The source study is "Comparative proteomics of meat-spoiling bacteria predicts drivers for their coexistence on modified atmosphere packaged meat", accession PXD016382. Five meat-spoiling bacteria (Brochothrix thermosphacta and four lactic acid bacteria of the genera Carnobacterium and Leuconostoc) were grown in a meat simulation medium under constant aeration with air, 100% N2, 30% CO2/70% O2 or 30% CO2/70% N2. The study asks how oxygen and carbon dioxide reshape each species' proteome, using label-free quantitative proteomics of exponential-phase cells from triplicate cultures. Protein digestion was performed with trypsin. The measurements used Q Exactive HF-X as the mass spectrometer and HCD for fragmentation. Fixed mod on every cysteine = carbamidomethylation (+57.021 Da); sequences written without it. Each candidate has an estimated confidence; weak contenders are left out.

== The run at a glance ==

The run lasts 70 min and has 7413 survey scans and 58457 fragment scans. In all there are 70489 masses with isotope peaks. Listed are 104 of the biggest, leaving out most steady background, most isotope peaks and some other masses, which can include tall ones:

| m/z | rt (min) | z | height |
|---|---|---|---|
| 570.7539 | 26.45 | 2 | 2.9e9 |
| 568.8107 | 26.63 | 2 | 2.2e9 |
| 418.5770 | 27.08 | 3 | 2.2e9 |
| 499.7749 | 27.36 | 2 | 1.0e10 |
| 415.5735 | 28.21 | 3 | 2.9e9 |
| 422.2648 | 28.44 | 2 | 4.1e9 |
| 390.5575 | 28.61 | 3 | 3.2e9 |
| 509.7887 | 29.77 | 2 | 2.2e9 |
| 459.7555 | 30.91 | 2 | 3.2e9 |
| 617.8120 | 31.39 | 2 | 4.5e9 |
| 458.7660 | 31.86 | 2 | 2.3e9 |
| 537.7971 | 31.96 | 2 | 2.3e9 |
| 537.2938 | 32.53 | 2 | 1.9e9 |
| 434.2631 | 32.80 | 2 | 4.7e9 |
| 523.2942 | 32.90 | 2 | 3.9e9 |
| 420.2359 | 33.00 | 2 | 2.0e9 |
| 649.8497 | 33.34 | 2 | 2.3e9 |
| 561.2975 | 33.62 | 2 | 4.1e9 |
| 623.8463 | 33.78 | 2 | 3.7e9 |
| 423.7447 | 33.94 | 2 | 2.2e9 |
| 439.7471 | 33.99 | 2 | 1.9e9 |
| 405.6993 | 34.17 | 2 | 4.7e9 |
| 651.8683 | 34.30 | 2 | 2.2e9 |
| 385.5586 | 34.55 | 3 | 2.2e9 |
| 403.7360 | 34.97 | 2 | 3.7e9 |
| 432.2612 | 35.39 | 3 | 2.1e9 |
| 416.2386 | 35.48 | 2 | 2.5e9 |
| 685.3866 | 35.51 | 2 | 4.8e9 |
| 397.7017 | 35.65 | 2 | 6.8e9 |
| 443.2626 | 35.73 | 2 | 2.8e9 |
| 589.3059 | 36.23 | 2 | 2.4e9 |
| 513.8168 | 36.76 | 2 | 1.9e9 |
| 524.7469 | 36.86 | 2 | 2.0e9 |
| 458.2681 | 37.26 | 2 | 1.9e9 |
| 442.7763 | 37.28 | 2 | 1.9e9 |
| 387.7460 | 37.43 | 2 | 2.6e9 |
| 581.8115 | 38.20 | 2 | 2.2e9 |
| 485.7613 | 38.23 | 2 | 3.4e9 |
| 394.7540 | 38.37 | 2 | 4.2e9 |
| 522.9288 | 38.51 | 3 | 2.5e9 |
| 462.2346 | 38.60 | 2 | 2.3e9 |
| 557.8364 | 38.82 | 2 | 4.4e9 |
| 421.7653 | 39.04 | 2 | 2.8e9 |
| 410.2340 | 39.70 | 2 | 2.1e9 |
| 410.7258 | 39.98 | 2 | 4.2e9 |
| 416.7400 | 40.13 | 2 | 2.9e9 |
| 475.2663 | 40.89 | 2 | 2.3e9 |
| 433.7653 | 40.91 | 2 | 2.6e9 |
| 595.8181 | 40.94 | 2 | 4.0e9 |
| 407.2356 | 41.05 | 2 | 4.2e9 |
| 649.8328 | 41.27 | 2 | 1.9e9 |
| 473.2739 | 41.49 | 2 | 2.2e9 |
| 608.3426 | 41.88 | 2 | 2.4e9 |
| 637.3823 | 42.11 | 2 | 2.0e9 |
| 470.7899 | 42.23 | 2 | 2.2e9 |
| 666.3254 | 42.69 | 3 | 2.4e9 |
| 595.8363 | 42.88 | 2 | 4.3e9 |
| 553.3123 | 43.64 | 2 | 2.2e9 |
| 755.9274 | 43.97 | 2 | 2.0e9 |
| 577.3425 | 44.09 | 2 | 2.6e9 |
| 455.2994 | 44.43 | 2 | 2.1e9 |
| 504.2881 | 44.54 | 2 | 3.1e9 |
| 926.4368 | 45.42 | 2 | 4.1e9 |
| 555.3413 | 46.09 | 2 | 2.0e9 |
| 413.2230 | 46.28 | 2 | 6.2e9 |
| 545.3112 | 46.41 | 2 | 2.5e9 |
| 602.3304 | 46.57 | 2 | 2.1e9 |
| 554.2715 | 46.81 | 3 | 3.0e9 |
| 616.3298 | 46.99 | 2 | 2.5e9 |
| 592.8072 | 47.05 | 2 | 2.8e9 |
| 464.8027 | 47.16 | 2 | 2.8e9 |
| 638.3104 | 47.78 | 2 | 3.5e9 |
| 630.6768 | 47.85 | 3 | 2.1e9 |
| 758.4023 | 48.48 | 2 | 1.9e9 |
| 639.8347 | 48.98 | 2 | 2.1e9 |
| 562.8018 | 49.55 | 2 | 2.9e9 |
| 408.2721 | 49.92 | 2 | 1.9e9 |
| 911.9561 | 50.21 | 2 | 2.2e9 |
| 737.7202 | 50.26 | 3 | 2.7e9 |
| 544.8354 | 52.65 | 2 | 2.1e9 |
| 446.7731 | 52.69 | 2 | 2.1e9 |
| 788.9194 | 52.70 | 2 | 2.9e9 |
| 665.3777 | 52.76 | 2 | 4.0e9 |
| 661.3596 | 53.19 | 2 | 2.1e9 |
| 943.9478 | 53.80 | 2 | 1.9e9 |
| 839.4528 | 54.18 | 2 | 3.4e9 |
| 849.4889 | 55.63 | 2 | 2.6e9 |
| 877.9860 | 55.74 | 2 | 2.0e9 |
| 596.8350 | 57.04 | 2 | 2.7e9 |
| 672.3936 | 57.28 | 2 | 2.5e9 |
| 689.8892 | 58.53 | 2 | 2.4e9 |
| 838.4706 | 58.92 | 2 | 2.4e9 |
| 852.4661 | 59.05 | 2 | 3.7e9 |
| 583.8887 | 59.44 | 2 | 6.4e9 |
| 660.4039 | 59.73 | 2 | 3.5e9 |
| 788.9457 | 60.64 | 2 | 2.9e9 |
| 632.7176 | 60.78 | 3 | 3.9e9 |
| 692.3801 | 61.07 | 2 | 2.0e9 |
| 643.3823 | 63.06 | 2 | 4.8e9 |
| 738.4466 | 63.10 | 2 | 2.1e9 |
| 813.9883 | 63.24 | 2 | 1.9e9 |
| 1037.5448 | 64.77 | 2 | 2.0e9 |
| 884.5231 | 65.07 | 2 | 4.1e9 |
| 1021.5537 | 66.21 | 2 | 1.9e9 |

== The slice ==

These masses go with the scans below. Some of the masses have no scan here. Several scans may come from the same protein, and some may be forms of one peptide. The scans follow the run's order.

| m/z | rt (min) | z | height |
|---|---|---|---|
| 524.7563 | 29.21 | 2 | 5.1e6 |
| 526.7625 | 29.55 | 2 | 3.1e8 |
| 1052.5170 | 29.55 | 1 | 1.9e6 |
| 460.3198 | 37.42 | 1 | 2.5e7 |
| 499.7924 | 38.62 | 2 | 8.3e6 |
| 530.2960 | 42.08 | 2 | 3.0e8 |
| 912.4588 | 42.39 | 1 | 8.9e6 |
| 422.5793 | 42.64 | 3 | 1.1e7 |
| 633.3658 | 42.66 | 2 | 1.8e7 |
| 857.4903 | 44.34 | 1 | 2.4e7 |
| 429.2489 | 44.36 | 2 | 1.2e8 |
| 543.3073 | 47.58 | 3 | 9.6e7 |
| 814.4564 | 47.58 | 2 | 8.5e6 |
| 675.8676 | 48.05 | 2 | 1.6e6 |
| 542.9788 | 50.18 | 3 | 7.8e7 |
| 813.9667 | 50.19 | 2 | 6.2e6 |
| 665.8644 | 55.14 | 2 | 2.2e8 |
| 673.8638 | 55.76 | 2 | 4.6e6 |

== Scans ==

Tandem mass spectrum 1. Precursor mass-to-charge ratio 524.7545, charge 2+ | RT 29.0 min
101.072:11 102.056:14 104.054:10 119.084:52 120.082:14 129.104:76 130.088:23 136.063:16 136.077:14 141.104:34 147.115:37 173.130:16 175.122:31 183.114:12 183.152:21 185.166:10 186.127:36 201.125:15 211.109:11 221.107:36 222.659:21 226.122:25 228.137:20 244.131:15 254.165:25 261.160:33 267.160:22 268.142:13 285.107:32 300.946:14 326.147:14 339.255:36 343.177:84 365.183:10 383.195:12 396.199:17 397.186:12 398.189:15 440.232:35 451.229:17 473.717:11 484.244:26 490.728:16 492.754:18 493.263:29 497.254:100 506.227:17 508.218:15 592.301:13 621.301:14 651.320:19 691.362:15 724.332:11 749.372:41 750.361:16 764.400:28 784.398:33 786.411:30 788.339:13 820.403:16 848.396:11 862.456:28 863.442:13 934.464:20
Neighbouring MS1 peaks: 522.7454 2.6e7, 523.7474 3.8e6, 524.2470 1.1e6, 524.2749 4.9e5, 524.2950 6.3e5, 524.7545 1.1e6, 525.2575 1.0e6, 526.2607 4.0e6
Rank 1: M[Oxidation]HLNFENK
Match confidence: 99%
Protein: Enoyl-[acyl-carrier-protein] reductase [NADH] (fabI, A0A1D2KV25)
Fragment matches: 102.056 -> immonium E, 104.054 -> immonium M, 120.082 -> immonium F, 129.104 -> y1-H2O, 130.088 -> y1-NH3, 147.115 -> y1, 221.107 -> b2-CH4SO, 244.131 -> y2-NH3, 261.160 -> y2, 285.107 -> b2, 398.189 -> b3, 451.229 -> y7^2, 492.754 -> precursor-CH4SO^2, 651.320 -> y5, 764.400 -> y6, 788.339 -> b6

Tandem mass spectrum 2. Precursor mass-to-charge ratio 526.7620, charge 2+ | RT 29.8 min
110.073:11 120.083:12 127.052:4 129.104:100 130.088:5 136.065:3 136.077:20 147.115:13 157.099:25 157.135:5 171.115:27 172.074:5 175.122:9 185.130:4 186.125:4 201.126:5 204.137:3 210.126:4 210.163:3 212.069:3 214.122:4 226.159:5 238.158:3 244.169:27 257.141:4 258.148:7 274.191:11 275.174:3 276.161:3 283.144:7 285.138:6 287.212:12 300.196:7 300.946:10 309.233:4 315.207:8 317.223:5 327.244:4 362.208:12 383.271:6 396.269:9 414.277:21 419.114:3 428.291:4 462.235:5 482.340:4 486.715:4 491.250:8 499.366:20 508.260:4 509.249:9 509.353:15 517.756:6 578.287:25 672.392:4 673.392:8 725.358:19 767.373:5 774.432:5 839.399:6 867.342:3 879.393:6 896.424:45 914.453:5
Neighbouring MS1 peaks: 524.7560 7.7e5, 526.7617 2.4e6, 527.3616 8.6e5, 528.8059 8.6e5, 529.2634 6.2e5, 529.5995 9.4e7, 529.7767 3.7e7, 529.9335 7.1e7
Rank 1: GVGNFSESQK
Match confidence: 99%
Protein: Enoyl-[acyl-carrier-protein] reductase [NADH] (fabI, A0A1D2KV25)
Fragment matches: 120.083 -> immonium F, 129.104 -> a2, 130.088 -> y1-NH3, 147.115 -> y1, 157.099 -> b2, 172.074 -> int. GN, 186.125 -> a3, 214.122 -> b3, 258.148 -> y2-NH3, 275.174 -> y2, 362.208 -> y3, 491.250 -> y4, 517.756 -> precursor-H2O^2, 578.287 -> y5, 725.358 -> y6, 839.399 -> y7, 879.393 -> y8-NH3, 896.424 -> y8

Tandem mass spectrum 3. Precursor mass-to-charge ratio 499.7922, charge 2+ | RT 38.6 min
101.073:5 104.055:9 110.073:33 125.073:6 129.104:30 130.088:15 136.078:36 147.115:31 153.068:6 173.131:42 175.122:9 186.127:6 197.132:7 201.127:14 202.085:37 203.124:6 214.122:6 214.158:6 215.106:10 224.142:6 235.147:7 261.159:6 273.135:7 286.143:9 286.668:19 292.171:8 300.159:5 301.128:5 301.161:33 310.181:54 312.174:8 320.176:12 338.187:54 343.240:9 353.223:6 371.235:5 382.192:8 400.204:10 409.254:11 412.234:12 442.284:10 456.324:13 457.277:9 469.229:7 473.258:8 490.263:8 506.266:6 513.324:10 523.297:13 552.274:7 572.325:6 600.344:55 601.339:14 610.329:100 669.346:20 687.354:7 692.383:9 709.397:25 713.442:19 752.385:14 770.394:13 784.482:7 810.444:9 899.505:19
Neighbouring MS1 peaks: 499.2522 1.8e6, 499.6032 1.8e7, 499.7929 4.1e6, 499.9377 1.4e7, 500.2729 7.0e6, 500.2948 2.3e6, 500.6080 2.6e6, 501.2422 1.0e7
Rank 1: VN[Deamidated]AISAGPIR
Match confidence: 90%
Protein: Enoyl-[acyl-carrier-protein] reductase [NADH] (fabI, A0A1D2KV25)
Fragment matches: 175.122 -> y1, 215.106 -> b2, 286.143 -> b3, 292.171 -> y6-NH3^2, 442.284 -> y4, 513.324 -> y5, 713.442 -> y7, 784.482 -> y8, 899.505 -> y9

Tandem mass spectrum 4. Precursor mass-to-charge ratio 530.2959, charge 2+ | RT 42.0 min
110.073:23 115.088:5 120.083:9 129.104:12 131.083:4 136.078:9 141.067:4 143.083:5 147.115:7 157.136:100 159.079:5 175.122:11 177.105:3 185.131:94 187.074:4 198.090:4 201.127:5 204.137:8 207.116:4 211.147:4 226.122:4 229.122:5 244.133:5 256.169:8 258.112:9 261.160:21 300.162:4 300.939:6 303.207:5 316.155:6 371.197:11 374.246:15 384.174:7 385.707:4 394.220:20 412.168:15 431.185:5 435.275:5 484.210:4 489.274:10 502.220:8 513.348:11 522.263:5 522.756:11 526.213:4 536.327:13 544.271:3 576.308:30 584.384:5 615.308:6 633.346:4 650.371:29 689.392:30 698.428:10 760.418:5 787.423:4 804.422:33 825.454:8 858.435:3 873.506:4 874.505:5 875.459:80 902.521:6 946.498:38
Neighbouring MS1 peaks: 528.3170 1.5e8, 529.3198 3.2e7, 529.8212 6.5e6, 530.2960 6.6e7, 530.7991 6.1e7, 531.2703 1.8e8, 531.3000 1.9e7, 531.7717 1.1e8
Rank 1: LAADLSDLNK
Match confidence: 99%
Protein: Enoyl-[acyl-carrier-protein] reductase [NADH] (fabI, A0A1D2KV25)
Fragment matches: 115.088 -> int. AA-CO, 129.104 -> y1-H2O, 143.083 -> int. AA, 147.115 -> y1, 157.136 -> a2, 185.131 -> b2, 187.074 -> int. AD, 201.127 -> int. LS, 229.122 -> int. DL, 244.133 -> y2-NH3, 256.169 -> b3, 258.112 -> int. AAD, 261.160 -> y2, 300.162 -> int. ADL, 316.155 -> int. DLS, 371.197 -> b4, 374.246 -> y3, 431.185 -> int. DLSD, 489.274 -> y4, 576.308 -> y5, 689.392 -> y6, 804.422 -> y7, 858.435 -> y8-NH3, 875.459 -> y8, 946.498 -> y9
Probable second peptide in the scan: ASGFNAPIVGK (2+, m/z 530.80): 159.079 -> b2, 204.137 -> y2, 303.207 -> y3, 513.348 -> y5, 584.384 -> y6, 698.428 -> y7, 902.521 -> y9

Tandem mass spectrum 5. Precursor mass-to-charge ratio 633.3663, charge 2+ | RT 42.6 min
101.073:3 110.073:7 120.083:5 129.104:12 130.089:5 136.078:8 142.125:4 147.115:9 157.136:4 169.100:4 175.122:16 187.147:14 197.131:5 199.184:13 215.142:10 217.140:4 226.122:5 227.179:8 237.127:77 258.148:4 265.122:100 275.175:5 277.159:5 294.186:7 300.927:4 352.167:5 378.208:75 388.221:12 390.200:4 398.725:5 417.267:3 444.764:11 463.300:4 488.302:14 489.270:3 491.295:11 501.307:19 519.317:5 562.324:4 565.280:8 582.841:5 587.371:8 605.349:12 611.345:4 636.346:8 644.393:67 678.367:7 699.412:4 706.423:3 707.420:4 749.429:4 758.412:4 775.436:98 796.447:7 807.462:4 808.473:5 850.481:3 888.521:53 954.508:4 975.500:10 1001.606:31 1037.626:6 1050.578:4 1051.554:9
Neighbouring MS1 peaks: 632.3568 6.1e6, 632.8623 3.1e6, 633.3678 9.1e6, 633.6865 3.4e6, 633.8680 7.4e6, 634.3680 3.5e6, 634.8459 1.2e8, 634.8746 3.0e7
Rank 1: TYLIMGVANKR
Match confidence: 99%
Protein: Enoyl-[acyl-carrier-protein] reductase [NADH] (fabI, A0A1D2KV25)
Fragment matches: 136.078 -> immonium Y, 175.122 -> y1, 199.184 -> int. LI-CO, 227.179 -> int. LI, 237.127 -> a2, 265.122 -> b2, 277.159 -> int. YL, 294.186 -> y5^2, 378.208 -> b3, 388.221 -> y7^2, 417.267 -> y3, 444.764 -> y8^2, 463.300 -> a4, 488.302 -> y4, 491.295 -> b4, 501.307 -> y9^2, 582.841 -> y10^2, 587.371 -> y5, 644.393 -> y6, 758.412 -> y7-NH3, 775.436 -> y7, 888.521 -> y8, 1001.606 -> y9

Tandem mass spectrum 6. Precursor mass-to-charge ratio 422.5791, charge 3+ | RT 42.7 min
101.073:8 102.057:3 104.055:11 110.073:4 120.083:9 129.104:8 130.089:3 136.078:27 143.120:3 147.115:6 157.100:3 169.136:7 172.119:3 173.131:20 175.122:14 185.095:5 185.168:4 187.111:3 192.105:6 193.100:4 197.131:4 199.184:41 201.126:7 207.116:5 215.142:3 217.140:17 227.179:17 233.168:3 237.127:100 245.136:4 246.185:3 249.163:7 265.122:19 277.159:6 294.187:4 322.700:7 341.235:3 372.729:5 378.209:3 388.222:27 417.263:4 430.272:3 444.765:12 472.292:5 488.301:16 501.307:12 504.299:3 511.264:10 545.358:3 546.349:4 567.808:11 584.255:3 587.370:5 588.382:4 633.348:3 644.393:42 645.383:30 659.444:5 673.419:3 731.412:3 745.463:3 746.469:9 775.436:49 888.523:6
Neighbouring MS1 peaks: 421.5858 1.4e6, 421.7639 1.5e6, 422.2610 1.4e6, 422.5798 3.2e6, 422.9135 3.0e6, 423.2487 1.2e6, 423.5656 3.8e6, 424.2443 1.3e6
The same neutral mass as scan 5, at another charge and at about the same time. The peaks in common include that scan's y5, y5^2, y6, y7, y7^2, y8, y8^2 and y9^2.
Rank 1: TYLIMGVANKR
Match confidence: 99%
Protein: Enoyl-[acyl-carrier-protein] reductase [NADH] (fabI, A0A1D2KV25)
Fragment matches: 104.055 -> immonium M, 129.104 -> int. GV-CO, 136.078 -> immonium Y, 157.100 -> int. GV, 175.122 -> y1, 199.184 -> int. LI-CO, 217.140 -> int. IM-CO, 227.179 -> int. LI, 237.127 -> a2, 245.136 -> int. IM, 249.163 -> int. YL-CO, 265.122 -> b2, 277.159 -> int. YL, 294.187 -> y5^2, 322.700 -> y6^2, 378.209 -> b3, 388.222 -> y7^2, 417.263 -> y3, 444.765 -> y8^2, 488.301 -> y4, 501.307 -> y9^2, 587.370 -> y5, 644.393 -> y6, 775.436 -> y7, 888.523 -> y8

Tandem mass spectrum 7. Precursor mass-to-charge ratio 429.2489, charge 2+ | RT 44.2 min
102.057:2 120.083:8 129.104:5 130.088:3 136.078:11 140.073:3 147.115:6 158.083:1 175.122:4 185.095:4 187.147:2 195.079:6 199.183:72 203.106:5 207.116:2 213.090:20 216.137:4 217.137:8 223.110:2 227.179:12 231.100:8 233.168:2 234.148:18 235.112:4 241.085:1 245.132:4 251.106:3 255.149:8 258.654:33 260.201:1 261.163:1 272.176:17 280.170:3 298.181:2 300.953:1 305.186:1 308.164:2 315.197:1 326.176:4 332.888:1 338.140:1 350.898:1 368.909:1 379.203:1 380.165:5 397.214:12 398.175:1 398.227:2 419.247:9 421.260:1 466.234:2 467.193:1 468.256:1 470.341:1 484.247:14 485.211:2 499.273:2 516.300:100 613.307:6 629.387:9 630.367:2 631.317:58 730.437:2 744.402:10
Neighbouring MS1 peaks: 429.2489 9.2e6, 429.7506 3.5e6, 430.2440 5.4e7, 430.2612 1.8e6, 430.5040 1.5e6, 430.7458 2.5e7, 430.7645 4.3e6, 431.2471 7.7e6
Rank 1: LIFSYSK
Match confidence: 99%
Protein: Enoyl-[acyl-carrier-protein] reductase [NADH] (fabI, A0A1D2KV25)
Fragment matches: 120.083 -> immonium F, 129.104 -> y1-H2O, 130.088 -> y1-NH3, 136.078 -> immonium Y, 147.115 -> y1, 199.183 -> a2, 207.116 -> int. FS-CO, 216.137 -> y2-H2O, 223.110 -> int. SY-CO, 227.179 -> b2, 233.168 -> int. IF-CO, 234.148 -> y2, 235.112 -> int. FS, 251.106 -> int. SY, 261.163 -> int. IF, 338.140 -> int. SYS, 379.203 -> y3-H2O, 380.165 -> int. FSY-H2O, 397.214 -> y3, 398.175 -> int. FSY, 466.234 -> y4-H2O, 484.247 -> y4, 485.211 -> int. FSYS, 613.307 -> y5-H2O, 631.317 -> y5, 744.402 -> y6
Probable second peptide in the scan: ETIPFPR (2+, m/z 430.25): 175.122 -> y1, 231.100 -> b2, 272.176 -> y2, 419.247 -> y3, 516.300 -> y4, 629.387 -> y5, 730.437 -> y6

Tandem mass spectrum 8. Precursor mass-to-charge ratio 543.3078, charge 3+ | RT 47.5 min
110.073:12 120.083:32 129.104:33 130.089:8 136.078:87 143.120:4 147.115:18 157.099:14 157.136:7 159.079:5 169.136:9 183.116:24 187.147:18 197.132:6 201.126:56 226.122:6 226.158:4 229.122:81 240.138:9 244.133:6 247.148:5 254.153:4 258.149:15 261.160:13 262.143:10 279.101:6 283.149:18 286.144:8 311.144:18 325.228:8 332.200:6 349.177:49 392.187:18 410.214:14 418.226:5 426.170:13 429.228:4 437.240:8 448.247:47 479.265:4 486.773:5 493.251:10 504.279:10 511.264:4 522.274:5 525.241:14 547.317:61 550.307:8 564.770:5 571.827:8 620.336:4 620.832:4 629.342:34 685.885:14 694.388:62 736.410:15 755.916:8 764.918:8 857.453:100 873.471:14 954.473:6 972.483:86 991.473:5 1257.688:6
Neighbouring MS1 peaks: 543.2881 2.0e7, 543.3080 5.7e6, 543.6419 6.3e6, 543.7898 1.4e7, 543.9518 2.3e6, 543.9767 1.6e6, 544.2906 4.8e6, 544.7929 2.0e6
Rank 1: VGTLN[Deamidated]GIVHSVAFANK
Match confidence: 99%
Protein: Enoyl-[acyl-carrier-protein] reductase [NADH] (fabI, A0A1D2KV25)
Fragment matches: 110.073 -> immonium H, 120.083 -> immonium F, 129.104 -> a2, 130.089 -> y1-NH3, 147.115 -> y1, 157.099 -> b2, 240.138 -> y4^2, 244.133 -> y2-NH3, 258.149 -> b3, 261.160 -> y2, 286.144 -> int. LN[Deamidated]G, 332.200 -> y3, 437.240 -> y8^2, 479.265 -> y4, 486.773 -> y9^2, 550.307 -> y5, 571.827 -> y11^2, 620.336 -> y12-H2O^2, 620.832 -> y12-NH3^2, 629.342 -> y12^2, 685.885 -> y13^2, 736.410 -> y7, 755.916 -> y15-H2O^2, 764.918 -> y15^2, 873.471 -> y8, 1257.688 -> y12

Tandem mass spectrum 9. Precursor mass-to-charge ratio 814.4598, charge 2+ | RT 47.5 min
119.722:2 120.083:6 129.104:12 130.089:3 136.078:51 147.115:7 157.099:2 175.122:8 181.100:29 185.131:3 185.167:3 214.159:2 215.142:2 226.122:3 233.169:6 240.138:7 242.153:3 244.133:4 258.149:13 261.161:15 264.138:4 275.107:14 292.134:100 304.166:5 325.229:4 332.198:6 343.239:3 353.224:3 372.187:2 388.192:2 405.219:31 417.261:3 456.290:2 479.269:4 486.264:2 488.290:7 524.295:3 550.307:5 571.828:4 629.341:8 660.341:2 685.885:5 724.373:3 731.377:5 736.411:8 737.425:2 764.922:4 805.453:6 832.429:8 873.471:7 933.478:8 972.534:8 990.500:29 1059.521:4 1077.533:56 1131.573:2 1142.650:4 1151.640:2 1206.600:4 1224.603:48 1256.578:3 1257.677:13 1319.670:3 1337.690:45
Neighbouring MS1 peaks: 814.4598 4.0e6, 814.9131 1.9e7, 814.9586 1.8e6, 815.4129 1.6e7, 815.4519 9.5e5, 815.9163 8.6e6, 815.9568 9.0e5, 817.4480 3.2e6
The same neutral mass as scan 8, at another charge and at about the same time. Recurring here: that scan's y5, y7, y8, y11^2, y12, y12^2, y13^2 and y15^2.
Rank 1: VGTLN[Deamidated]GIVHSVAFANK
Match confidence: 99%
Protein: Enoyl-[acyl-carrier-protein] reductase [NADH] (fabI, A0A1D2KV25)
Fragment matches: 120.083 -> immonium F, 129.104 -> a2, 130.089 -> y1-NH3, 147.115 -> y1, 157.099 -> b2, 240.138 -> b3-H2O, 244.133 -> y2-NH3, 258.149 -> b3, 261.161 -> y2, 332.198 -> y3, 353.224 -> b4-H2O, 405.219 -> int. SVAF, 479.269 -> y4, 486.264 -> b5, 550.307 -> y5, 571.828 -> y11^2, 629.341 -> y12^2, 685.885 -> y13^2, 736.411 -> y7, 737.425 -> b8-H2O, 764.922 -> y15^2, 805.453 -> precursor-H2O^2, 873.471 -> y8, 972.534 -> y9, 1142.650 -> y11, 1257.677 -> y12

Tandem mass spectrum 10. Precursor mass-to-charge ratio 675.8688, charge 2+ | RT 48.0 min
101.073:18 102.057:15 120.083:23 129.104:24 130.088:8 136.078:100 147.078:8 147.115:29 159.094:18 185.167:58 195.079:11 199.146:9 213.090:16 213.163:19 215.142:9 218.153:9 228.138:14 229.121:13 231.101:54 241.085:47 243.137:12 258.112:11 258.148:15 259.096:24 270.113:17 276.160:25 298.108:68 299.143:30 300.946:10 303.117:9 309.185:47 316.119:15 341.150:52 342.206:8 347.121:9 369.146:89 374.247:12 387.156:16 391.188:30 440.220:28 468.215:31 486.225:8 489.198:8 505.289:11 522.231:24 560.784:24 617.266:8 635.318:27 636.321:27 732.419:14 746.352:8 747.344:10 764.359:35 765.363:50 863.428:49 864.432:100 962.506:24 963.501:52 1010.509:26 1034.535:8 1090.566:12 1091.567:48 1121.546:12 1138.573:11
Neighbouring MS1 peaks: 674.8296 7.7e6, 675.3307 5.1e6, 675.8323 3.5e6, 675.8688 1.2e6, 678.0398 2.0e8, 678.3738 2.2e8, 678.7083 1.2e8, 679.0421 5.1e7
Rank 1: VIQN[Deamidated]YNLMGVAK
Match confidence: 85%
Not ruled out: something unlisted, probability 15%
Protein: Enoyl-[acyl-carrier-protein] reductase [NADH] (fabI, A0A1D2KV25)
Fragment matches: 101.073 -> immonium Q, 129.104 -> y1-H2O, 130.088 -> y1-NH3, 136.078 -> immonium Y, 147.115 -> y1, 185.167 -> a2, 213.163 -> b2, 218.153 -> y2, 374.247 -> y4, 505.289 -> y5, 732.419 -> y7, 1010.509 -> y9, 1121.546 -> y10-NH3, 1138.573 -> y10

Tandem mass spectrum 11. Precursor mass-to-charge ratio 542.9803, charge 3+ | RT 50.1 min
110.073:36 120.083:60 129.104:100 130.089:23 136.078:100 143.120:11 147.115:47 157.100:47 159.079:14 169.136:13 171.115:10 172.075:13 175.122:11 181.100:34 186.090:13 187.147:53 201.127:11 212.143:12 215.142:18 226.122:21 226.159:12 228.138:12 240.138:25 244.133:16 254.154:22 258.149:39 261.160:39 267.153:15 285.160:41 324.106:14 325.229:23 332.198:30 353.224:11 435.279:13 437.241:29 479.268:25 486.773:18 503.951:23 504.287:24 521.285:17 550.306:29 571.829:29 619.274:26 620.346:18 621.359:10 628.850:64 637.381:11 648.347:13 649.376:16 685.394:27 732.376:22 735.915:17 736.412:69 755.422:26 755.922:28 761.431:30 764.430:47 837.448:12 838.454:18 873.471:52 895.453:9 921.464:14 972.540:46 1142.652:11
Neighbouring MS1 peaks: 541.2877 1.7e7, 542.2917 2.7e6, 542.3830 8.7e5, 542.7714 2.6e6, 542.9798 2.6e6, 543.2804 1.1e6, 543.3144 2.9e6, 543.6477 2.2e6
Compared with scan 8, this peptide measures about 0.98 Da lighter. The peaks in common include that scan's y4, y4^2, y5, y7, y8, y8^2, y9^2 and y11^2. Moved by the same mass, divided by the ion's charge: that scan's y12^2 to 628.850, y13^2 to 685.394, y15^2 to 764.430.
Rank 1: VGTLNGIVHSVAFANK
Match confidence: 99%
Protein: Enoyl-[acyl-carrier-protein] reductase [NADH] (fabI, A0A1D2KV25)
Fragment matches: 110.073 -> immonium H, 120.083 -> immonium F, 129.104 -> a2, 130.089 -> y1-NH3, 143.120 -> int. GI-CO, 147.115 -> y1, 157.100 -> b2, 159.079 -> int. GT, 171.115 -> int. GI, 172.075 -> int. NG, 186.090 -> int. AN, 187.147 -> int. TL-CO, 215.142 -> int. TL, 228.138 -> int. LN, 240.138 -> y4^2, 244.133 -> y2-NH3, 258.149 -> b3, 261.160 -> y2, 285.160 -> int. LNG, 332.198 -> y3, 353.224 -> b4-H2O, 437.241 -> y8^2, 479.268 -> y4, 486.773 -> y9^2, 550.306 -> y5, 571.829 -> y11^2, 628.850 -> y12^2, 637.381 -> b7-H2O, 649.376 -> y6, 685.394 -> y13^2, 735.915 -> y14^2, 736.412 -> y7, 755.422 -> y15-H2O^2, 755.922 -> y15-NH3^2, 764.430 -> y15^2, 873.471 -> y8, 972.540 -> y9, 1142.652 -> y11

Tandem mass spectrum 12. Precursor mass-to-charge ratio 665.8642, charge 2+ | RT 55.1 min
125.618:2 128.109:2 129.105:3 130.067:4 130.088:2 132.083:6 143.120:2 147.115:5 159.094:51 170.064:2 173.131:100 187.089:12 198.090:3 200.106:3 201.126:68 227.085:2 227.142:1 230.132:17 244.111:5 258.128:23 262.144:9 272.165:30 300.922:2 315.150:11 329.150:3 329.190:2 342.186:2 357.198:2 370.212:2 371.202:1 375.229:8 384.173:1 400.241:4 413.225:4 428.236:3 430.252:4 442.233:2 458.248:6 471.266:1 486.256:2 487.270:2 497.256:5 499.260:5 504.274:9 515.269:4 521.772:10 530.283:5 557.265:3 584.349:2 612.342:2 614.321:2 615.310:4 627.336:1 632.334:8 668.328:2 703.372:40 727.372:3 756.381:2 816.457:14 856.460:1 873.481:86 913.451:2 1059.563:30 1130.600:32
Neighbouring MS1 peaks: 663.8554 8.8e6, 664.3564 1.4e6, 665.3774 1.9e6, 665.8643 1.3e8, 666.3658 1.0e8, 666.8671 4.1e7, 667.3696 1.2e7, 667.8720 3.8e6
Rank 1: SIAWGIAQELDK
Match confidence: 99%
Protein: Enoyl-[acyl-carrier-protein] reductase [NADH] (fabI, A0A1D2KV25)
Fragment matches: 129.105 -> y1-H2O, 130.088 -> y1-NH3, 147.115 -> y1, 159.094 -> immonium W, 173.131 -> a2, 200.106 -> int. AQ, 201.126 -> b2, 230.132 -> int. AW-CO, 244.111 -> int. WG, 258.128 -> int. AW, 262.144 -> y2, 272.165 -> b3, 315.150 -> int. AWG, 329.150 -> int. AQE, 357.198 -> int. WGI, 370.212 -> int. GIAQ, 375.229 -> y3, 428.236 -> y8-H2O^2, 430.252 -> a4, 442.233 -> int. IAQE, 458.248 -> b4, 487.270 -> a5, 497.256 -> b5-H2O, 504.274 -> y4, 515.269 -> b5, 521.772 -> y9-NH3^2, 530.283 -> y9^2, 614.321 -> y5-H2O, 615.310 -> y5-NH3, 632.334 -> y5, 703.372 -> y6, 816.457 -> y7, 856.460 -> y8-NH3, 873.481 -> y8, 1059.563 -> y9, 1130.600 -> y10

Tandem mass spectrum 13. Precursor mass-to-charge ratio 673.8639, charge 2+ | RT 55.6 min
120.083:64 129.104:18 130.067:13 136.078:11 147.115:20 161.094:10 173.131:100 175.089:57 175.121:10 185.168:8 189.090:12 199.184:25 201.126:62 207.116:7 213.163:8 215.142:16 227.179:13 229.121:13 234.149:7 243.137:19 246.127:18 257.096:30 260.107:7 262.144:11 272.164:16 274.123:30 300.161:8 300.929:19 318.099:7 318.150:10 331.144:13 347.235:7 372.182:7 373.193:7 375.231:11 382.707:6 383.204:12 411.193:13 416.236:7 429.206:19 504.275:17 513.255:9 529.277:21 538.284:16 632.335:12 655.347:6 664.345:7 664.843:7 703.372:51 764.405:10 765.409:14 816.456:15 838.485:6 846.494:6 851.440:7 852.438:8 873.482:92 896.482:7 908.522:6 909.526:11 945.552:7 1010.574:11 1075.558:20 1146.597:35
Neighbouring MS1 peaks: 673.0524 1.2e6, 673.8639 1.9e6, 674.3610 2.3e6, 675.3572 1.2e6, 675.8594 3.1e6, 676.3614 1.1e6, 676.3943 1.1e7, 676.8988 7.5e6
Compared with scan 12, the neutral mass is about 16.00 Da heavier. The peaks in common include that scan's y1, y2, y3, y4, y5, y6, y7 and y8. Shifted by that mass, divided by the ion's charge: scan 12's y9 to 1075.558, y9^2 to 538.284, y10 to 1146.597.
Rank 1: SIAW[Oxidation]GIAQELDK
Match confidence: 90%
Protein: Enoyl-[acyl-carrier-protein] reductase [NADH] (fabI, A0A1D2KV25)
Fragment matches: 129.104 -> y1-H2O, 147.115 -> y1, 173.131 -> a2, 201.126 -> b2, 215.142 -> int. EL-CO, 229.121 -> int. LD, 243.137 -> int. EL, 246.127 -> int. AW[Oxidation]-CO, 260.107 -> int. W[Oxidation]G, 262.144 -> y2, 272.164 -> b3, 274.123 -> int. AW[Oxidation], 331.144 -> int. AW[Oxidation]G, 373.193 -> int. W[Oxidation]GI, 375.231 -> y3, 504.275 -> y4, 513.255 -> b5-H2O, 529.277 -> y9-H2O^2, 538.284 -> y9^2, 632.335 -> y5, 703.372 -> y6, 816.456 -> y7, 873.482 -> y8, 1075.558 -> y9, 1146.597 -> y10

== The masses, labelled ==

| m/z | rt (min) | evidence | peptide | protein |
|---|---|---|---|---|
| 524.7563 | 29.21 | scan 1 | M[Oxidation]HLNFENK | fabI |
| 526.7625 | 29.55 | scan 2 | GVGNFSESQK | fabI |
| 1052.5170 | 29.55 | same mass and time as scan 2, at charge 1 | GVGNFSESQK | fabI |
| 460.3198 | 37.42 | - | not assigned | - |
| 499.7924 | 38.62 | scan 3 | VN[Deamidated]AISAGPIR | fabI |
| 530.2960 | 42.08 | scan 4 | LAADLSDLNK | fabI |
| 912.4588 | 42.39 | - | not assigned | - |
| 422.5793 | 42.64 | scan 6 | TYLIMGVANKR | fabI |
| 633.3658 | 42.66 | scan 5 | TYLIMGVANKR | fabI |
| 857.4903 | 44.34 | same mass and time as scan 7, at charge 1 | LIFSYSK | fabI |
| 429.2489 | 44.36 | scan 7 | LIFSYSK | fabI |
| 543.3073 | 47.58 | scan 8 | VGTLN[Deamidated]GIVHSVAFANK | fabI |
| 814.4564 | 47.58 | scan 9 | VGTLN[Deamidated]GIVHSVAFANK | fabI |
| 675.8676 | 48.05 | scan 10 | VIQN[Deamidated]YNLMGVAK | fabI |
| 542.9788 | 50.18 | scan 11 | VGTLNGIVHSVAFANK | fabI |
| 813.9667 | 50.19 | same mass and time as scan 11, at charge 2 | VGTLNGIVHSVAFANK | fabI |
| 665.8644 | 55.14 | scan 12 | SIAWGIAQELDK | fabI |
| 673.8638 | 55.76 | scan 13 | SIAW[Oxidation]GIAQELDK | fabI |

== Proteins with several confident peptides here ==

- Scans 1, 2, 3, 4, 5, 6, 7, 8, 9, 10, 11, 12 and 13: 9 peptides of Enoyl-[acyl-carrier-protein] reductase [NADH] (fabI, A0A1D2KV25). These scans cover residues 1-31, 36-42, 52-61, 87-102, 158-169, 190-199 and 205-214 of its 262 residues.